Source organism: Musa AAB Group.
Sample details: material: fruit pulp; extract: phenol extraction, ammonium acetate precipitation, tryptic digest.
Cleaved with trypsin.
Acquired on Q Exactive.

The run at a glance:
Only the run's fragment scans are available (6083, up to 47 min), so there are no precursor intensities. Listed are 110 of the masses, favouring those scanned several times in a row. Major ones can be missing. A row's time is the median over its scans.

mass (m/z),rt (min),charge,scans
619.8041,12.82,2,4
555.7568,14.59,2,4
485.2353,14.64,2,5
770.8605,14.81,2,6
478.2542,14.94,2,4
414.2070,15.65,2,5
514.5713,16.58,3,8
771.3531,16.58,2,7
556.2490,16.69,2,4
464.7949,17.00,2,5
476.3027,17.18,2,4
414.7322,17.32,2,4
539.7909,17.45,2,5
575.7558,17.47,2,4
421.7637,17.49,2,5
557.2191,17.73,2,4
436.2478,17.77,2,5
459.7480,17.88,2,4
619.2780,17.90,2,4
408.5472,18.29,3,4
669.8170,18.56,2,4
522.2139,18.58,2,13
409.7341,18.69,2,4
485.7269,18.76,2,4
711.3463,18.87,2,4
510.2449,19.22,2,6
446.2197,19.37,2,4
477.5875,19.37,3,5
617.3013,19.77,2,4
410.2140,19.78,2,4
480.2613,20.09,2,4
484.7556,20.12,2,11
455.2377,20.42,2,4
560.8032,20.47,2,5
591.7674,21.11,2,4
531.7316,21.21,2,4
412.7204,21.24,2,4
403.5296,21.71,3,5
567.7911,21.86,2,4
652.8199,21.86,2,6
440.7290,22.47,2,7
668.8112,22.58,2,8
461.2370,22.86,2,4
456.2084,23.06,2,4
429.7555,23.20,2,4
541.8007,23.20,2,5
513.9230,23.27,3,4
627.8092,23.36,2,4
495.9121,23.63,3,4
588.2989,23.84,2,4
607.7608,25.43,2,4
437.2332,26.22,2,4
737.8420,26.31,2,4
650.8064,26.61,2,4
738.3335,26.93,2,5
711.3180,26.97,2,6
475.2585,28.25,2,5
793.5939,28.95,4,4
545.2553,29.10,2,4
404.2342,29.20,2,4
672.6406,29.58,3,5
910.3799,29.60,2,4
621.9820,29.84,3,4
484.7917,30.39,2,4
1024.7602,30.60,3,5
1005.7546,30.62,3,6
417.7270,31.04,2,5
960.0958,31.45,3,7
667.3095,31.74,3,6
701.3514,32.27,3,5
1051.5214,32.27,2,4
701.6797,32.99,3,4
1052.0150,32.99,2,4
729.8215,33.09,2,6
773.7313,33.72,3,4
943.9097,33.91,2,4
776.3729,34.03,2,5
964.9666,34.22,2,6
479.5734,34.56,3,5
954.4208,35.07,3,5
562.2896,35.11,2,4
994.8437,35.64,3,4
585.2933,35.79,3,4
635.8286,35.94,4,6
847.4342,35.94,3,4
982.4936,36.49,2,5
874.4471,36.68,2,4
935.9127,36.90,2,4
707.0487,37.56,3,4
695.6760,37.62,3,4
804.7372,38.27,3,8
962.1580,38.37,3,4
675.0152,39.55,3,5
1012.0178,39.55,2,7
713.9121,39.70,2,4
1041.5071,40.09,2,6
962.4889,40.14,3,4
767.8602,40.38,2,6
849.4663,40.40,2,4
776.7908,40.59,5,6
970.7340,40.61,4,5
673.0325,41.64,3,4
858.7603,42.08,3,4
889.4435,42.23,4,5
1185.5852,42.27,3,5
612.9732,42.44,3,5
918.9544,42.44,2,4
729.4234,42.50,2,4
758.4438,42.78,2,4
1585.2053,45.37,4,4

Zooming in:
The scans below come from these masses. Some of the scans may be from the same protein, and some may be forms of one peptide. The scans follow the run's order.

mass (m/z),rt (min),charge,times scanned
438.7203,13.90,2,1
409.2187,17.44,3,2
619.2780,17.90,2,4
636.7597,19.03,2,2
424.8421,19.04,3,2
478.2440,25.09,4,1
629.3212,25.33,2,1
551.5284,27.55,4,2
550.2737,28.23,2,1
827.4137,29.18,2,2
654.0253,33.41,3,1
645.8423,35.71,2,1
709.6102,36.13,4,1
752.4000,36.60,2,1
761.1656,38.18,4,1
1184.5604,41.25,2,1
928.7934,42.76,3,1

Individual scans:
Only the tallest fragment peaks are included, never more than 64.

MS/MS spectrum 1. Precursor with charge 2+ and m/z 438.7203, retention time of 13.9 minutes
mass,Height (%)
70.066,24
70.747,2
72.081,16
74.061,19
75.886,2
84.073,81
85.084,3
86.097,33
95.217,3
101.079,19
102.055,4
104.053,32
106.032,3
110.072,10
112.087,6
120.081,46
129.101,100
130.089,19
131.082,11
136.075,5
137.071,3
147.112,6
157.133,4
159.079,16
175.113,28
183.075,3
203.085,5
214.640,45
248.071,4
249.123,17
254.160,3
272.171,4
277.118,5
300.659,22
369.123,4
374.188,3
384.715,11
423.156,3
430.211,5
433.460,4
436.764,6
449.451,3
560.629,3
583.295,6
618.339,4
Ion assignments: none
Best hit: unidentified

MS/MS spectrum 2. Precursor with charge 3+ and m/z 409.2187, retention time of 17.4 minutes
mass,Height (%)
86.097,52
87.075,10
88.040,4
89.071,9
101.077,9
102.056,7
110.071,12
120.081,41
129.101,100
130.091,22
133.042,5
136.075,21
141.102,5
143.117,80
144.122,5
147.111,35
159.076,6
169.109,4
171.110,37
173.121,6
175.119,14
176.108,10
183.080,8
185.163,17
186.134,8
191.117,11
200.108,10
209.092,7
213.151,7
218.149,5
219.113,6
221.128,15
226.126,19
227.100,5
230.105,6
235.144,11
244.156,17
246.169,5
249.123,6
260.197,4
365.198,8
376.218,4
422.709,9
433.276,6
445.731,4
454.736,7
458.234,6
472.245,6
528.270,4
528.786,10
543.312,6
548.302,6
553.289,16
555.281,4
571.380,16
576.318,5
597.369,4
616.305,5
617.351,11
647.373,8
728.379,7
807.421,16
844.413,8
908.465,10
Ion assignments:
m/z 102.06: imm E
m/z 120.08: imm F
m/z 129.10: y1-H2O
m/z 143.12: a2
m/z 144.12: a2 iso1
m/z 147.11: y1
m/z 171.11: b2
m/z 433.28: y4
m/z 445.73: y9-H2O 2+
m/z 454.74: y9 2+
m/z 458.23: b5-H2O
m/z 528.27: y10 2+
m/z 555.28: y11-NH3 2+
m/z 807.42: y8
m/z 908.47: y9
Best hit: VAFTGSTETGKK (90%)

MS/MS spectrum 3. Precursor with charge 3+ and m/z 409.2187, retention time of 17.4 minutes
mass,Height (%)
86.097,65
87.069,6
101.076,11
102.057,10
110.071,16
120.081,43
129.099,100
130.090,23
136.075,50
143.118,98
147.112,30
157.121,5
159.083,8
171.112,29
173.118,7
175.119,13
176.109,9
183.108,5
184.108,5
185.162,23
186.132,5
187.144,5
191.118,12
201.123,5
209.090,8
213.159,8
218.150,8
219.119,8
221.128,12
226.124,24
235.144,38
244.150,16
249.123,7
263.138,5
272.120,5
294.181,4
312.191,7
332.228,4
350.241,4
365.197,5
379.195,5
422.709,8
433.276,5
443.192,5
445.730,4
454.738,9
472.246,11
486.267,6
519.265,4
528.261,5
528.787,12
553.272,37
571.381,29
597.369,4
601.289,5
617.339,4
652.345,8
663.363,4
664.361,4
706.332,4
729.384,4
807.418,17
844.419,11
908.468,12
The same precursor as scan 2 and at about the same time. The peaks in common include scan 2's b2, y1, y4, y8, y9 and y9 2+.
Ion assignments:
m/z 120.08: imm F
m/z 143.12: a2
m/z 147.11: y1
m/z 171.11: b2
m/z 332.23: y3
m/z 433.28: y4
m/z 445.73: y9-H2O 2+
m/z 454.74: y9 2+
m/z 519.27: y10-H2O 2+
m/z 663.36: y6
m/z 807.42: y8
m/z 908.47: y9
Best hit: VAFTGSTETGKK (99%)

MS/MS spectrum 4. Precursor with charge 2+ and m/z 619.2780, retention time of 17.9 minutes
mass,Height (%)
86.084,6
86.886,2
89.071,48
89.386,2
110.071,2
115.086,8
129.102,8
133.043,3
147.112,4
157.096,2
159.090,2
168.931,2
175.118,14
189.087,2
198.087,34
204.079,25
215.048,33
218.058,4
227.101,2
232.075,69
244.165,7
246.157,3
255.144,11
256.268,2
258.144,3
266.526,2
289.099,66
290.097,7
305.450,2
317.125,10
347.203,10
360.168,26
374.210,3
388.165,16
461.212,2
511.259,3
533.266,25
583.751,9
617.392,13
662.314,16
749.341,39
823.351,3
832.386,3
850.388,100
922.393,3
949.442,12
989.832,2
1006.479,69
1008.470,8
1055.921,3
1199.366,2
Ion assignments:
m/z 129.10: internal GV-CO
m/z 133.04: imm C(cam)
m/z 157.10: internal GV
m/z 175.12: y1
m/z 189.09: internal TS
m/z 204.08: a2
m/z 218.06: internal C[Carbamidomethyl]G
m/z 232.08: b2
m/z 246.16: y2
m/z 258.14: internal GVT
m/z 289.10: b3
m/z 317.13: internal C[Carbamidomethyl]GV
m/z 347.20: y3
m/z 360.17: a4
m/z 388.17: b4
m/z 533.27: y5
m/z 662.31: y6
m/z 749.34: y7
m/z 832.39: y8-H2O
m/z 850.39: y8
m/z 1006.48: y10
Best hit: AC[Carbamidomethyl]GVTSEGETAR (99%)

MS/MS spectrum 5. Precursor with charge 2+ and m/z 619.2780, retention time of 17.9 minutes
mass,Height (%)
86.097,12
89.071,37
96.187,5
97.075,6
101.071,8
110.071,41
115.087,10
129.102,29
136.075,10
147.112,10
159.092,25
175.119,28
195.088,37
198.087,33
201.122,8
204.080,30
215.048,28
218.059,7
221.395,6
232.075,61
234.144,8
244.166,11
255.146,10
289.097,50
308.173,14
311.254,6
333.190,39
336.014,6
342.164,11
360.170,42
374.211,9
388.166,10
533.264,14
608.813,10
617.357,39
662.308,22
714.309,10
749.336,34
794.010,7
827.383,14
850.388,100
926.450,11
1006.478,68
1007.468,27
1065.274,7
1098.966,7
The same precursor as scan 4 and at about the same time. Shared peaks include that scan's b3, b4, y1, y5, y6, y7, y8 and y10.
Ion assignments:
m/z 175.12: y1
m/z 201.12: internal VT
m/z 204.08: a2
m/z 218.06: internal C[Carbamidomethyl]G
m/z 232.08: b2
m/z 289.10: b3
m/z 360.17: a4
m/z 388.17: b4
m/z 533.26: y5
m/z 662.31: y6
m/z 749.34: y7
m/z 850.39: y8
m/z 1006.48: y10
Best hit: AC[Carbamidomethyl]GVTSEGETAR (99%)

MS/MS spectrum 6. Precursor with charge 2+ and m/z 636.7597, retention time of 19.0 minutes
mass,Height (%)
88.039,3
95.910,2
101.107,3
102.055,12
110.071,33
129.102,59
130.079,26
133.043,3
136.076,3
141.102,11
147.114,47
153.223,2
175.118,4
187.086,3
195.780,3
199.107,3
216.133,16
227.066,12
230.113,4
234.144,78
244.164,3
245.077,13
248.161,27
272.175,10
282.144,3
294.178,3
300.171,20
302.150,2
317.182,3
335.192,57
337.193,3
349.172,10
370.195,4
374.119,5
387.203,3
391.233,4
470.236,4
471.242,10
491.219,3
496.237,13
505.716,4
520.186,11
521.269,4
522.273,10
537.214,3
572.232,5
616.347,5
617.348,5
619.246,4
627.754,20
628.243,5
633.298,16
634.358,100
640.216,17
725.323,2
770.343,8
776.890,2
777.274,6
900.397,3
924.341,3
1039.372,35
Ion assignments:
m/z 88.04: imm D
m/z 101.11: imm K
m/z 102.06: a1
m/z 110.07: imm H
m/z 129.10: y1-H2O
m/z 147.11: y1
m/z 216.13: y2-H2O
m/z 227.07: b2-H2O
m/z 234.14: y2
m/z 245.08: b2
m/z 349.17: y3
m/z 374.12: b3
m/z 496.24: y4
m/z 505.72: y8-H2O 2+
m/z 520.19: b8 2+
m/z 572.23: y9 2+
m/z 627.75: precursor-H2O 2+
m/z 628.24: precursor-NH3 2+
m/z 633.30: y5
m/z 640.22: b5
m/z 770.34: y6
m/z 777.27: b6
m/z 924.34: b7
m/z 1039.37: b8
Best hit: [Acetyl]-SDEEHHFDSK (99%)

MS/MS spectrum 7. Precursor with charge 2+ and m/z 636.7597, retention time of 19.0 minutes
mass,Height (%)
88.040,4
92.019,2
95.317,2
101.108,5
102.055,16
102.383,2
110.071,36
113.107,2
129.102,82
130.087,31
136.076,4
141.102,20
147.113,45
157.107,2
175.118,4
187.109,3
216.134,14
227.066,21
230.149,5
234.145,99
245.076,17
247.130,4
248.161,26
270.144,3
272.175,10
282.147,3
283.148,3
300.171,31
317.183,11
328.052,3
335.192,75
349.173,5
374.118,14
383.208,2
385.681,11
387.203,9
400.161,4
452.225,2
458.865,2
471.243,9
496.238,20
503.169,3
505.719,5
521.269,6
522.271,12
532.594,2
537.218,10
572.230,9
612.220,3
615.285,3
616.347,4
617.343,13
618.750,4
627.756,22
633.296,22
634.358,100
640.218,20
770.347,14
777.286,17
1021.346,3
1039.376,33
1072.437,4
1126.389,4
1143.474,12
Same precursor as scan 6 and at about the same time. Shared peaks include that scan's b8, y1, y2, y3, y4, y5, y6 and y9 2+.
Ion assignments:
m/z 88.04: imm D
m/z 101.11: imm K
m/z 102.06: a1
m/z 110.07: imm H
m/z 129.10: y1-H2O
m/z 130.09: y1-NH3
m/z 147.11: y1
m/z 216.13: y2-H2O
m/z 227.07: b2-H2O
m/z 234.15: y2
m/z 245.08: b2
m/z 349.17: y3
m/z 374.12: b3
m/z 385.68: y6 2+
m/z 400.16: internal HFD
m/z 496.24: y4
m/z 503.17: b4
m/z 505.72: y8-H2O 2+
m/z 537.22: internal HHFD
m/z 572.23: y9 2+
m/z 612.22: a5
m/z 615.29: y5-H2O
m/z 627.76: precursor-H2O 2+
m/z 633.30: y5
m/z 640.22: b5
m/z 770.35: y6
m/z 777.29: b6
m/z 1021.35: b8-H2O
m/z 1039.38: b8
m/z 1126.39: b9
m/z 1143.47: y9
Best hit: [Acetyl]-SDEEHHFDSK (99%)

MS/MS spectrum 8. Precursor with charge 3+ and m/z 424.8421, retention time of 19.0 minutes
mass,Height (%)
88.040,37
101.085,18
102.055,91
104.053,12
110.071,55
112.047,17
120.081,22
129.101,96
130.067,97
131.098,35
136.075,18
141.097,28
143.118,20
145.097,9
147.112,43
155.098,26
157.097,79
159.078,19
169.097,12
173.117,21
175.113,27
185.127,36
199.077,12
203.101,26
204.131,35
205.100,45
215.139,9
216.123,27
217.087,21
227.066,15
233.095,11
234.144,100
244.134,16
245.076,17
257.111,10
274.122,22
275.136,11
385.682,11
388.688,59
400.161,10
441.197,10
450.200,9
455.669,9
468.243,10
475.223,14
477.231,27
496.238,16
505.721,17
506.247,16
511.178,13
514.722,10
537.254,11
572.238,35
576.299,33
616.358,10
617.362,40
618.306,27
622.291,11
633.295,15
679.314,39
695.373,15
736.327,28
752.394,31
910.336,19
The same neutral mass as scan 6, in a different charge state and at about the same time. Shared peaks include that scan's b2, y1, y2, y4, y5 and y9 2+.
Ion assignments:
m/z 88.04: imm D
m/z 102.06: a1
m/z 110.07: imm H
m/z 120.08: imm F
m/z 129.10: y1-H2O
m/z 147.11: y1
m/z 227.07: b2-H2O
m/z 234.14: y2
m/z 245.08: b2
m/z 385.68: y6 2+
m/z 400.16: internal HFD
m/z 441.20: y7-H2O 2+
m/z 450.20: y7 2+
m/z 496.24: y4
m/z 505.72: y8-H2O 2+
m/z 511.18: b8-H2O 2+
m/z 514.72: y8 2+
m/z 572.24: y9 2+
m/z 633.30: y5
Best hit: [Acetyl]-SDEEHHFDSK (99%)

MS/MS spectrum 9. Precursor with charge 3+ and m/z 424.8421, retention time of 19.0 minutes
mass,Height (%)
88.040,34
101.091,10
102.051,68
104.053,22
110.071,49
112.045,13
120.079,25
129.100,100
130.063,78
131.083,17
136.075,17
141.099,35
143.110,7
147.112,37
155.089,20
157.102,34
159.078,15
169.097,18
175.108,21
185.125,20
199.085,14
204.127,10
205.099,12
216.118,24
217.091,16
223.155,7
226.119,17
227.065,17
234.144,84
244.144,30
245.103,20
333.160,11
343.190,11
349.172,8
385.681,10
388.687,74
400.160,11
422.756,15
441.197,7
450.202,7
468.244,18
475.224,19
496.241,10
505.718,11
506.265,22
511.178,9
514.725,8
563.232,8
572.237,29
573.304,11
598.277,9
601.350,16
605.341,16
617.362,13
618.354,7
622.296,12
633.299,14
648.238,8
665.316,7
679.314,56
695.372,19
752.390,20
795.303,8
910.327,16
The same precursor as scan 8 and at about the same time. Recurring here: scan 8's y1, y2, y4, y5, y6 2+, y7 2+, y8 2+ and y9 2+.
Ion assignments:
m/z 88.04: imm D
m/z 110.07: imm H
m/z 120.08: imm F
m/z 129.10: y1-H2O
m/z 147.11: y1
m/z 227.07: b2-H2O
m/z 234.14: y2
m/z 349.17: y3
m/z 385.68: y6 2+
m/z 400.16: internal HFD
m/z 441.20: y7-H2O 2+
m/z 450.20: y7 2+
m/z 496.24: y4
m/z 505.72: y8-H2O 2+
m/z 511.18: b8-H2O 2+
m/z 514.73: y8 2+
m/z 563.23: y9-H2O 2+
m/z 572.24: y9 2+
m/z 633.30: y5
Best hit: [Acetyl]-SDEEHHFDSK (99%)

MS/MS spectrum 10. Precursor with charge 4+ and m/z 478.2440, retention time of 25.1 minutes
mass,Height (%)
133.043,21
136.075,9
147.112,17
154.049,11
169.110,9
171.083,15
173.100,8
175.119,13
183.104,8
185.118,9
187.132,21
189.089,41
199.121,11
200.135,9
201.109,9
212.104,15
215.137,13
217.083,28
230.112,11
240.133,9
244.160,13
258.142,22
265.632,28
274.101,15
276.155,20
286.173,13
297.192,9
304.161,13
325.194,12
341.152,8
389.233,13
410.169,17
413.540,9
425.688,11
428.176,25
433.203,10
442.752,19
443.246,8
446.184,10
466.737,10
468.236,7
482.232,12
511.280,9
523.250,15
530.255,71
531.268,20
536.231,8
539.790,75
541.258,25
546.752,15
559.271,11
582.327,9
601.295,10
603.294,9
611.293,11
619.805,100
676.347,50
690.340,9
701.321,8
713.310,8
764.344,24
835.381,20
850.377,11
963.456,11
Ion assignments:
m/z 133.04: imm C(cam)
m/z 147.11: y1
m/z 189.09: a2
m/z 212.10: internal GAT-H2O
m/z 215.14: internal TI
m/z 217.08: b2
m/z 230.11: internal GAT
m/z 258.14: y2-H2O
m/z 274.10: b3
m/z 276.16: y2
m/z 286.17: internal ATI
m/z 389.23: y3
m/z 413.54: y11 3+
m/z 428.18: b5-H2O
m/z 446.18: b5
m/z 511.28: y9 2+
m/z 539.79: y10 2+
m/z 541.26: b6-H2O
m/z 559.27: b6
m/z 611.29: y11-NH3 2+
m/z 619.81: y11 2+
m/z 676.35: y12 2+
Best hit: SEGATILC[Carbamidomethyl]GGGRPQHLEK (99%)

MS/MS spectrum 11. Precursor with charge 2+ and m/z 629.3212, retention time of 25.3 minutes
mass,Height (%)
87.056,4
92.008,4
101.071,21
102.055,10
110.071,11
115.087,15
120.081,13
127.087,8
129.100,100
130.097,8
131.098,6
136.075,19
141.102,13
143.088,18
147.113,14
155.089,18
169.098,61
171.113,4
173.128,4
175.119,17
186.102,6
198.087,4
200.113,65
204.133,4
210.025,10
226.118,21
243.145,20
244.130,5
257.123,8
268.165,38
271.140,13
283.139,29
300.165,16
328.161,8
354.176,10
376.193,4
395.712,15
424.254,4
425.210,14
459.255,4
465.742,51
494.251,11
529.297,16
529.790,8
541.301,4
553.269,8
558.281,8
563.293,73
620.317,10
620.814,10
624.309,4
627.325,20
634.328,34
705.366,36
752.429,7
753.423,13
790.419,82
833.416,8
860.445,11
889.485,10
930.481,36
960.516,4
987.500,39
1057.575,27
Ion assignments:
m/z 101.07: imm Q
m/z 115.09: a2
m/z 120.08: imm F
m/z 175.12: y1
m/z 226.12: internal AGP
m/z 243.15: a4
m/z 257.12: internal AGAG
m/z 271.14: b4
m/z 283.14: internal GPQ
m/z 300.17: a5
m/z 328.16: b5
m/z 354.18: internal AGPQ
m/z 425.21: b6
m/z 465.74: y9 2+
m/z 494.25: y10 2+
m/z 553.27: b7
m/z 558.28: y12 2+
m/z 563.29: y5
m/z 620.32: precursor-H2O 2+
m/z 620.81: precursor-H2O 2+ iso1
m/z 624.31: b8
m/z 634.33: y6
m/z 705.37: y7
m/z 833.42: y8
m/z 930.48: y9
m/z 987.50: y10
Best hit: AAGAGPQAAPSGFR (99%)

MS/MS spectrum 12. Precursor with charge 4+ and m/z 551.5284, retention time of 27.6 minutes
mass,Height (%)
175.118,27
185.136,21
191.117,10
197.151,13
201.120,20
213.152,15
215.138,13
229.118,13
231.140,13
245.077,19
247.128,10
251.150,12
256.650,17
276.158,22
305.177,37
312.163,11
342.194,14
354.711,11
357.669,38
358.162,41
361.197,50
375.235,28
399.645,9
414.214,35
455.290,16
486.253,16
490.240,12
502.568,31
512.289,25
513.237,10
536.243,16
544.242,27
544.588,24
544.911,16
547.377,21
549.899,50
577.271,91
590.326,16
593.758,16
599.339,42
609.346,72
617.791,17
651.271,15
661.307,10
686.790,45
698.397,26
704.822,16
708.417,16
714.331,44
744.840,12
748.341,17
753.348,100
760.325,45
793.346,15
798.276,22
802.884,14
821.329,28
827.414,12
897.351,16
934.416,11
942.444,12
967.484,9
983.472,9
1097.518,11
Ion assignments:
m/z 175.12: y1
m/z 256.65: y4 2+
m/z 305.18: y5 2+
m/z 354.71: y6 2+
m/z 358.16: internal LED
m/z 375.24: y3
m/z 486.25: b4
m/z 502.57: y13 3+
m/z 512.29: y4
m/z 599.34: b5
m/z 609.35: y5
m/z 617.79: y10 2+
m/z 661.31: y11 2+
m/z 704.82: y12 2+
m/z 708.42: y6
m/z 744.84: y13-NH3 2+
m/z 748.34: b13 2+
m/z 753.35: y13 2+
m/z 802.88: y14 2+
m/z 983.47: y8
m/z 1097.52: y9
Best hit: KLEDIVPSSHNC[Carbamidomethyl]DVPHVTR (99%)

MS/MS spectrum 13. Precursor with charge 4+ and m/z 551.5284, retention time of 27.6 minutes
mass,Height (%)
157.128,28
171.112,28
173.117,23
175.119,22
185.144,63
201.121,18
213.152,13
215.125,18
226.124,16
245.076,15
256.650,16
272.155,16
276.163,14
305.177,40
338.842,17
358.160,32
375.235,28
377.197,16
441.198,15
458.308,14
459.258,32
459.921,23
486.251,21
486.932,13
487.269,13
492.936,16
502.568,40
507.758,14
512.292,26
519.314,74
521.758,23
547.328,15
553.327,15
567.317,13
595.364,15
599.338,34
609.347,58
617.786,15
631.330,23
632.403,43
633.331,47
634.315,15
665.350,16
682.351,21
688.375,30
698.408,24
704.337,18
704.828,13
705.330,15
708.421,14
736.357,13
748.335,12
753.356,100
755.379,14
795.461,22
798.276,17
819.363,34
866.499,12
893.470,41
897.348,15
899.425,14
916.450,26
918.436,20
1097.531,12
The same precursor as scan 12 and at about the same time. Recurring here: scan 12's y5, y5 2+, y6, y9, y10 2+, y12 2+, y13 2+ and y13 3+.
Ion assignments:
m/z 175.12: y1
m/z 256.65: y4 2+
m/z 276.16: y2
m/z 305.18: y5 2+
m/z 358.16: internal LED
m/z 375.24: y3
m/z 486.25: b4
m/z 502.57: y13 3+
m/z 512.29: y4
m/z 599.34: b5
m/z 609.35: y5
m/z 617.79: y10 2+
m/z 698.41: b6
m/z 704.83: y12 2+
m/z 705.33: y12 2+ iso1
m/z 708.42: y6
m/z 748.34: b13 2+
m/z 753.36: y13 2+
m/z 795.46: b7
m/z 1097.53: y9
Best hit: KLEDIVPSSHNC[Carbamidomethyl]DVPHVTR (99%)

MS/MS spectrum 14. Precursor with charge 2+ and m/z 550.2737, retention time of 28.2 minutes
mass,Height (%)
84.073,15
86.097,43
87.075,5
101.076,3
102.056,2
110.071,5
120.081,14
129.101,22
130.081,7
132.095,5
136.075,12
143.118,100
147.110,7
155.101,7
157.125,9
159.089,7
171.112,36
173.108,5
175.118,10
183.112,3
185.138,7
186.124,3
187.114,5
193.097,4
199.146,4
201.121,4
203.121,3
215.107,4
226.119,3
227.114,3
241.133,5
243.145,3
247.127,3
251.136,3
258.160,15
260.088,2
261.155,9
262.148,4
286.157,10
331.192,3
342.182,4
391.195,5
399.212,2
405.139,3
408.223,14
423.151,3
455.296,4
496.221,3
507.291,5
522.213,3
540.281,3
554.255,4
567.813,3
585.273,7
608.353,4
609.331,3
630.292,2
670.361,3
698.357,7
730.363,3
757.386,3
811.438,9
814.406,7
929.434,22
Ion assignments:
m/z 120.08: imm F
m/z 129.10: y1-H2O
m/z 136.08: imm Y
m/z 143.12: a2
m/z 147.11: y1
m/z 171.11: b2
m/z 243.15: y2-H2O
m/z 260.09: internal DGS
m/z 261.16: y2
m/z 391.20: y3-NH3
m/z 408.22: y3
m/z 423.15: internal DGSY
m/z 507.29: y4
m/z 757.39: y6
m/z 814.41: y7
m/z 929.43: y8
Best hit: AVDGSYVFNK (99%)

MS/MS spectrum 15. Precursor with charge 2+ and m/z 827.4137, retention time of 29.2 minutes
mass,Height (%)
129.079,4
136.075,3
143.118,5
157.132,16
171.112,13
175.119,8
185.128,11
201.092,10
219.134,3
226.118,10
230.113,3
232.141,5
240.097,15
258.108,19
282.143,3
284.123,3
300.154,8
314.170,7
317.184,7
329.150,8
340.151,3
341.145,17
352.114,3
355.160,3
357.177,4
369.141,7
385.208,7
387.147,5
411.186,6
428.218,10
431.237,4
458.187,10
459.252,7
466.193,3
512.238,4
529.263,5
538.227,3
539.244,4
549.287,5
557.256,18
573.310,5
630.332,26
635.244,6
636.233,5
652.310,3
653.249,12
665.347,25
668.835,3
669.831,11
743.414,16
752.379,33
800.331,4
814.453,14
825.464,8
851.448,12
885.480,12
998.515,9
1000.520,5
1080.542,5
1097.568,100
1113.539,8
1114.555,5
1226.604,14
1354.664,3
Ion assignments: none
Best hit: unassigned

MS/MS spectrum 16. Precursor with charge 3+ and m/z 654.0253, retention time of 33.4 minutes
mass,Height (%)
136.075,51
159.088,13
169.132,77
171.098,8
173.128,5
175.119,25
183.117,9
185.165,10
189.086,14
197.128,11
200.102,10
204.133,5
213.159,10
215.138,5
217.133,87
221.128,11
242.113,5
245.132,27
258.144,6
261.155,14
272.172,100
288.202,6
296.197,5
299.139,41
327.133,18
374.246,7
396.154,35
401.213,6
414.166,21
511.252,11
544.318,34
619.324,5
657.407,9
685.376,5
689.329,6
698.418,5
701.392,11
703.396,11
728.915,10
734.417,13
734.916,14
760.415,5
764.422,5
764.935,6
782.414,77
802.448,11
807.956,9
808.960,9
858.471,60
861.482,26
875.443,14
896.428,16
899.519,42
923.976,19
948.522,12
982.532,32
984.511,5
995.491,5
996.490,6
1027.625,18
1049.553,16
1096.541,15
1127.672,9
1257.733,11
Ion assignments:
m/z 204.13: y2
m/z 217.13: a2
m/z 245.13: b2
m/z 261.16: y3
m/z 374.25: y4
m/z 685.38: y7-H2O
m/z 703.40: y7
m/z 728.92: y14 2+
m/z 764.42: y15 2+
m/z 807.96: y16 2+
m/z 858.47: y17 2+
m/z 899.52: y9
m/z 923.98: y18 2+
m/z 1027.63: y10
m/z 1257.73: y12
Best hit: IMTSAAQMVKPVSLELGGK (99%)

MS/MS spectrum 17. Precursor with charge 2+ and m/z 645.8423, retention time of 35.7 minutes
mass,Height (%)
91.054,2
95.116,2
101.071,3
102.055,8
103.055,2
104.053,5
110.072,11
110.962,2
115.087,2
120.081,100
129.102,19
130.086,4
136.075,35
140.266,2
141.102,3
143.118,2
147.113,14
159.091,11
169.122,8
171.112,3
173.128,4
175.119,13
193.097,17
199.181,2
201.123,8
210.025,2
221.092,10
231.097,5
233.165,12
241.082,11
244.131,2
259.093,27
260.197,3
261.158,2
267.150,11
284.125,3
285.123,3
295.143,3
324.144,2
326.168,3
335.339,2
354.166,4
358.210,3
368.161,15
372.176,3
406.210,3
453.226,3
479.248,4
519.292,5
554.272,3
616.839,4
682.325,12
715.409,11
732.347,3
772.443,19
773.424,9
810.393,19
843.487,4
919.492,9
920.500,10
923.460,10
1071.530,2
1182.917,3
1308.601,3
Ion assignments:
m/z 102.06: a1
m/z 120.08: imm F
m/z 129.10: y1-H2O
m/z 130.09: y1-NH3
m/z 147.11: y1
m/z 231.10: a2
m/z 233.17: internal IF-CO
m/z 241.08: b2-H2O
m/z 259.09: b2
m/z 261.16: internal IF
m/z 354.17: b3-H2O
m/z 358.21: y6 2+
m/z 372.18: b3
m/z 406.21: y3
m/z 519.29: y4
m/z 715.41: y6
m/z 772.44: y7
m/z 919.49: y8
m/z 920.50: y8 iso1
Best hit: EEIFGPVLC[Carbamidomethyl]VK (99%)

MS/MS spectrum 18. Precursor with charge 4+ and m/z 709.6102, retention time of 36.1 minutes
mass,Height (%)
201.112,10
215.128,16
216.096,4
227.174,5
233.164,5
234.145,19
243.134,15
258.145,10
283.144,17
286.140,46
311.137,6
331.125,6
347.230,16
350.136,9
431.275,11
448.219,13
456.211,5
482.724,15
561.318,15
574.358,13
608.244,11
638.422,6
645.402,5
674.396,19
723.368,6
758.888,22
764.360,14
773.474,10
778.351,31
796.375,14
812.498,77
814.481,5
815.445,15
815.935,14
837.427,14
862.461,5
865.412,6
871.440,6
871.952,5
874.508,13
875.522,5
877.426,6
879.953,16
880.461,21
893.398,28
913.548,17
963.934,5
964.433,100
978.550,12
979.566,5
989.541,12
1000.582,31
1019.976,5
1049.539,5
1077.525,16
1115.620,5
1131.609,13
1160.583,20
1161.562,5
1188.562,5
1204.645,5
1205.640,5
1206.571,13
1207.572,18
Ion assignments:
m/z 234.15: y2
m/z 331.13: internal NDT
m/z 347.23: y3
m/z 482.72: b8 2+
m/z 574.36: y6
m/z 645.40: y7
m/z 723.37: y14 2+
m/z 758.89: y15 2+
m/z 764.36: b6
m/z 815.45: y16 2+
m/z 871.44: y17-NH3 2+
m/z 879.95: y17 2+
m/z 880.46: y17 2+ iso1
m/z 893.40: b7
m/z 964.43: b8
m/z 978.55: y10
m/z 1077.53: b9
m/z 1115.62: y11
m/z 1188.56: b10-H2O
m/z 1206.57: b10
m/z 1207.57: y23-NH3 2+
Best hit: TFRTEEEAIELANDTHYGLAGAVISK (99%)
Likely also present: DGLMSTPAVSAVIR/2 at m/z 708.88, with b3 286.14, y8 812.50, y9 913.55, y10 1000.58

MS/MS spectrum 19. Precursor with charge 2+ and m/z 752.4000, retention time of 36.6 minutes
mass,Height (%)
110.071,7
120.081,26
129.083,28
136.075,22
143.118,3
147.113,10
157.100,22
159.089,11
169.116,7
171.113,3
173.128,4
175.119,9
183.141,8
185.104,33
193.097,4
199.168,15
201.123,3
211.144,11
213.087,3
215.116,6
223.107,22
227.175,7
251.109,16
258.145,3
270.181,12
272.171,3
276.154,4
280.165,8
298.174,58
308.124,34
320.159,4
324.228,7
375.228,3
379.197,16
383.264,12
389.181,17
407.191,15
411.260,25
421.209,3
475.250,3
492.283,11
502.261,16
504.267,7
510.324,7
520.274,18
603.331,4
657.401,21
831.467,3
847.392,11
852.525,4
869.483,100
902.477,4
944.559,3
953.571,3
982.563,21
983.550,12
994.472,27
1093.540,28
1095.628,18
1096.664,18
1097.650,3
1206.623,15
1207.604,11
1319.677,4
Ion assignments:
m/z 120.08: imm F
m/z 147.11: y1
m/z 157.10: a2
m/z 258.15: y2-H2O
m/z 270.18: a3
m/z 276.15: y2
m/z 280.17: b3-H2O
m/z 298.17: b3
m/z 324.23: internal PII
m/z 375.23: y3
m/z 383.26: a4
m/z 411.26: b4
m/z 504.27: y4
m/z 510.32: b5
m/z 603.33: y5
m/z 657.40: b6
m/z 847.39: y7
m/z 994.47: y8
m/z 1093.54: y9
m/z 1206.62: y10
Best hit: SPIIVFEDVEVEK (99%)
Likely also present: SYGVLIPDQGIALR/2 at m/z 751.42, with y1 175.12, b3 308.12, b4 407.19, b5 520.27, y8 869.48, y9 982.56

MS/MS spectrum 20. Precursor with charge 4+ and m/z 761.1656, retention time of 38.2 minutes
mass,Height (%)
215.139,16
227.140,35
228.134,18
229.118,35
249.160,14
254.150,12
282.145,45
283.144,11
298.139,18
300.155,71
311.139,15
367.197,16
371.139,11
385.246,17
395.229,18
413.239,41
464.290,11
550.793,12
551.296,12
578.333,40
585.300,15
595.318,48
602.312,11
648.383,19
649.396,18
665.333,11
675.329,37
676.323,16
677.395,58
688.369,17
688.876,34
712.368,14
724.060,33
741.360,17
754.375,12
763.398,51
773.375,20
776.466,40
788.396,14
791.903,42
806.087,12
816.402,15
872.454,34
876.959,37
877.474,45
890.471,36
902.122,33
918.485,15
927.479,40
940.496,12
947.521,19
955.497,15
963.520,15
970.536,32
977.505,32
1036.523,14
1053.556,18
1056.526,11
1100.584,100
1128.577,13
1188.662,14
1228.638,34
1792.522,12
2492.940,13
Ion assignments:
m/z 228.13: internal GLG
m/z 229.12: b2
m/z 254.15: internal PGV
m/z 282.15: b3-H2O
m/z 298.14: internal PEA
m/z 300.16: b3
m/z 385.25: a4
m/z 395.23: b4-H2O
m/z 413.24: b4
m/z 464.29: internal PPGVL
m/z 550.79: y10 2+
m/z 551.30: y10 2+ iso1
m/z 578.33: internal PPGVLN
m/z 595.32: y5
m/z 763.40: y15 2+
m/z 791.90: y16 2+
m/z 876.96: y18 2+
m/z 927.48: y19 2+
m/z 1100.58: y10
m/z 1228.64: y12
Best hit: EVALPPGVLNVVTGLGPEAGAPLASHPHVDK (90%)

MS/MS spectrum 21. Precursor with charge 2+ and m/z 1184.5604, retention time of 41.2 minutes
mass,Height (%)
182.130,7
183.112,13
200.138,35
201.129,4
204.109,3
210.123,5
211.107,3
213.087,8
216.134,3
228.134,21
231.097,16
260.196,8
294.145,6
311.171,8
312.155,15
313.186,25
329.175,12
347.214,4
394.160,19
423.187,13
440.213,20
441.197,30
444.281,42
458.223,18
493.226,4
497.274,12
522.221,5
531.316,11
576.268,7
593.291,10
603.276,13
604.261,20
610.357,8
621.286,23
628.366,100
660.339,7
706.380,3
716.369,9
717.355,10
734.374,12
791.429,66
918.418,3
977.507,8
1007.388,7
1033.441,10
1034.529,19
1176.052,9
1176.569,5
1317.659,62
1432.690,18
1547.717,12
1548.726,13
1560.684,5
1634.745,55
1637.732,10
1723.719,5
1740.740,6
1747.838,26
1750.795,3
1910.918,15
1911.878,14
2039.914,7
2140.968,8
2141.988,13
Ion assignments:
m/z 200.14: a2
m/z 210.12: b2-H2O
m/z 211.11: b2-NH3
m/z 213.09: internal DP
m/z 216.13: internal SK
m/z 228.13: b2
m/z 231.10: internal TE
m/z 260.20: y2
m/z 311.17: b3-H2O
m/z 312.16: b3-NH3
m/z 313.19: internal PSK
m/z 394.16: internal TEY
m/z 440.21: b4-H2O
m/z 441.20: b4-NH3
m/z 444.28: y4
m/z 458.22: b4
m/z 493.23: internal VTEY
m/z 497.27: internal PSPSK
m/z 531.32: y5
m/z 593.29: a5
m/z 603.28: b5-H2O
m/z 604.26: b5-NH3
m/z 610.36: y6-H2O
m/z 621.29: b5
m/z 628.37: y6
m/z 706.38: a6
m/z 734.37: b6
m/z 791.43: y7
m/z 918.42: b8-H2O
m/z 977.51: y8
m/z 1033.44: b9-H2O
m/z 1034.53: y9
m/z 1176.05: precursor-NH3 2+
m/z 1317.66: y11
m/z 1432.69: y12
m/z 1547.72: y13
m/z 1548.73: y13 iso1
m/z 1634.75: y14
m/z 1723.72: b14-NH3
m/z 1740.74: b14
m/z 1747.84: y15
m/z 2140.97: y18
m/z 2141.99: y18 iso1
Best hit: QVTEYISDDPWGWYPSPSKL (99%)

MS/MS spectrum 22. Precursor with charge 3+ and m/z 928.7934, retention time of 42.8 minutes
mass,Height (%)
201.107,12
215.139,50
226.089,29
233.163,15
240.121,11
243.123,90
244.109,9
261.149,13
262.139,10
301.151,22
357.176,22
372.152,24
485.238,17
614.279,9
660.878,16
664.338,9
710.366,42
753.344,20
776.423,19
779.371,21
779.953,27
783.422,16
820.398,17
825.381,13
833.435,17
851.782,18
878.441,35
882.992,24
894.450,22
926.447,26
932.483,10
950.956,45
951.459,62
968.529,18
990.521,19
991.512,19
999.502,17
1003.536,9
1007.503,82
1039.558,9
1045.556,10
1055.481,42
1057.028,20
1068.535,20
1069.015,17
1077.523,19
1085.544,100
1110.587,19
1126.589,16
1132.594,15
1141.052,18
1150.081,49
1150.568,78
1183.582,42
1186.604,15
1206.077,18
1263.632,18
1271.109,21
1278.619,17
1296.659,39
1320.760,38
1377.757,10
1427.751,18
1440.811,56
Ion assignments: none
Best hit: no confident match

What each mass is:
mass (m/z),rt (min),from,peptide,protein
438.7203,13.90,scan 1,unlabelled,-
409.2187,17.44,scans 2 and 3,VAFTGSTETGKK,(wild Malaysian banana) hypothetical protein (A0A804KJW1)
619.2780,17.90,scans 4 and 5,AC[Carbamidomethyl]GVTSEGETAR,Guanosine nucleotide diphosphate dissociation inhibitor (A0A804JZL1)
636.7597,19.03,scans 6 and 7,[Acetyl]-SDEEHHFDSK,Eukaryotic translation initiation factor 5A (A0A8D7ADI4)
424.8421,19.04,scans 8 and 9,[Acetyl]-SDEEHHFDSK,Eukaryotic translation initiation factor 5A (A0A8D7ADI4)
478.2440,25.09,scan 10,SEGATILC[Carbamidomethyl]GGGRPQHLEK,(wild Malaysian banana) hypothetical protein (A0A804KJW1)
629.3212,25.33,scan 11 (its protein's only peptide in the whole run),AAGAGPQAAPSGFR,ATP-dependent Clp protease proteolytic subunit (A0A804I180) (rests on one peptide)
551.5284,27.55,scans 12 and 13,KLEDIVPSSHNC[Carbamidomethyl]DVPHVTR,Eukaryotic translation initiation factor 5A (A0A8D7ADI4)
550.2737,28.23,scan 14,AVDGSYVFNK,Guanosine nucleotide diphosphate dissociation inhibitor (A0A804JZL1)
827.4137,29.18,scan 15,unlabelled,-
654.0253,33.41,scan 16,IMTSAAQMVKPVSLELGGK,(wild Malaysian banana) hypothetical protein (A0A804KJW1)
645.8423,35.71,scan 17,EEIFGPVLC[Carbamidomethyl]VK,(wild Malaysian banana) hypothetical protein (A0A804KJW1)
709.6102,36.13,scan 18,TFRTEEEAIELANDTHYGLAGAVISK,(wild Malaysian banana) hypothetical protein (A0A804KJW1)
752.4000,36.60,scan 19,SPIIVFEDVEVEK,(wild Malaysian banana) hypothetical protein (A0A804KJW1)
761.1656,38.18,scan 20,EVALPPGVLNVVTGLGPEAGAPLASHPHVDK,(wild Malaysian banana) hypothetical protein (A0A804KJW1)
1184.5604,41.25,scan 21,QVTEYISDDPWGWYPSPSKL,(wild Malaysian banana) hypothetical protein (A0A804KJW1)
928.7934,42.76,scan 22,unlabelled,-

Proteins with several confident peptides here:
- Scans 2, 3, 10, 16, 17, 18, 19, 20 and 21: 8 peptides of (wild Malaysian banana) hypothetical protein (GSMUA_233870.1, A0A804KJW1, Musa acuminata). These scans cover residues 205-279, 356-373, 394-430 and 486-505 of its 505 residues.
- Scans 4, 5 and 14: 2 peptides of Guanosine nucleotide diphosphate dissociation inhibitor (GSMUA_29400.1, A0A804JZL1, Musa acuminata). These scans cover residues 103-112 and 266-277 of its 444 residues.
- Scans 6, 7, 8, 9, 12 and 13: 2 peptides of Eukaryotic translation initiation factor 5A (GSMUA_164180.1, A0A8D7ADI4, Musa acuminata). These scans cover residues 49-58 and 117-135 of its 175 residues.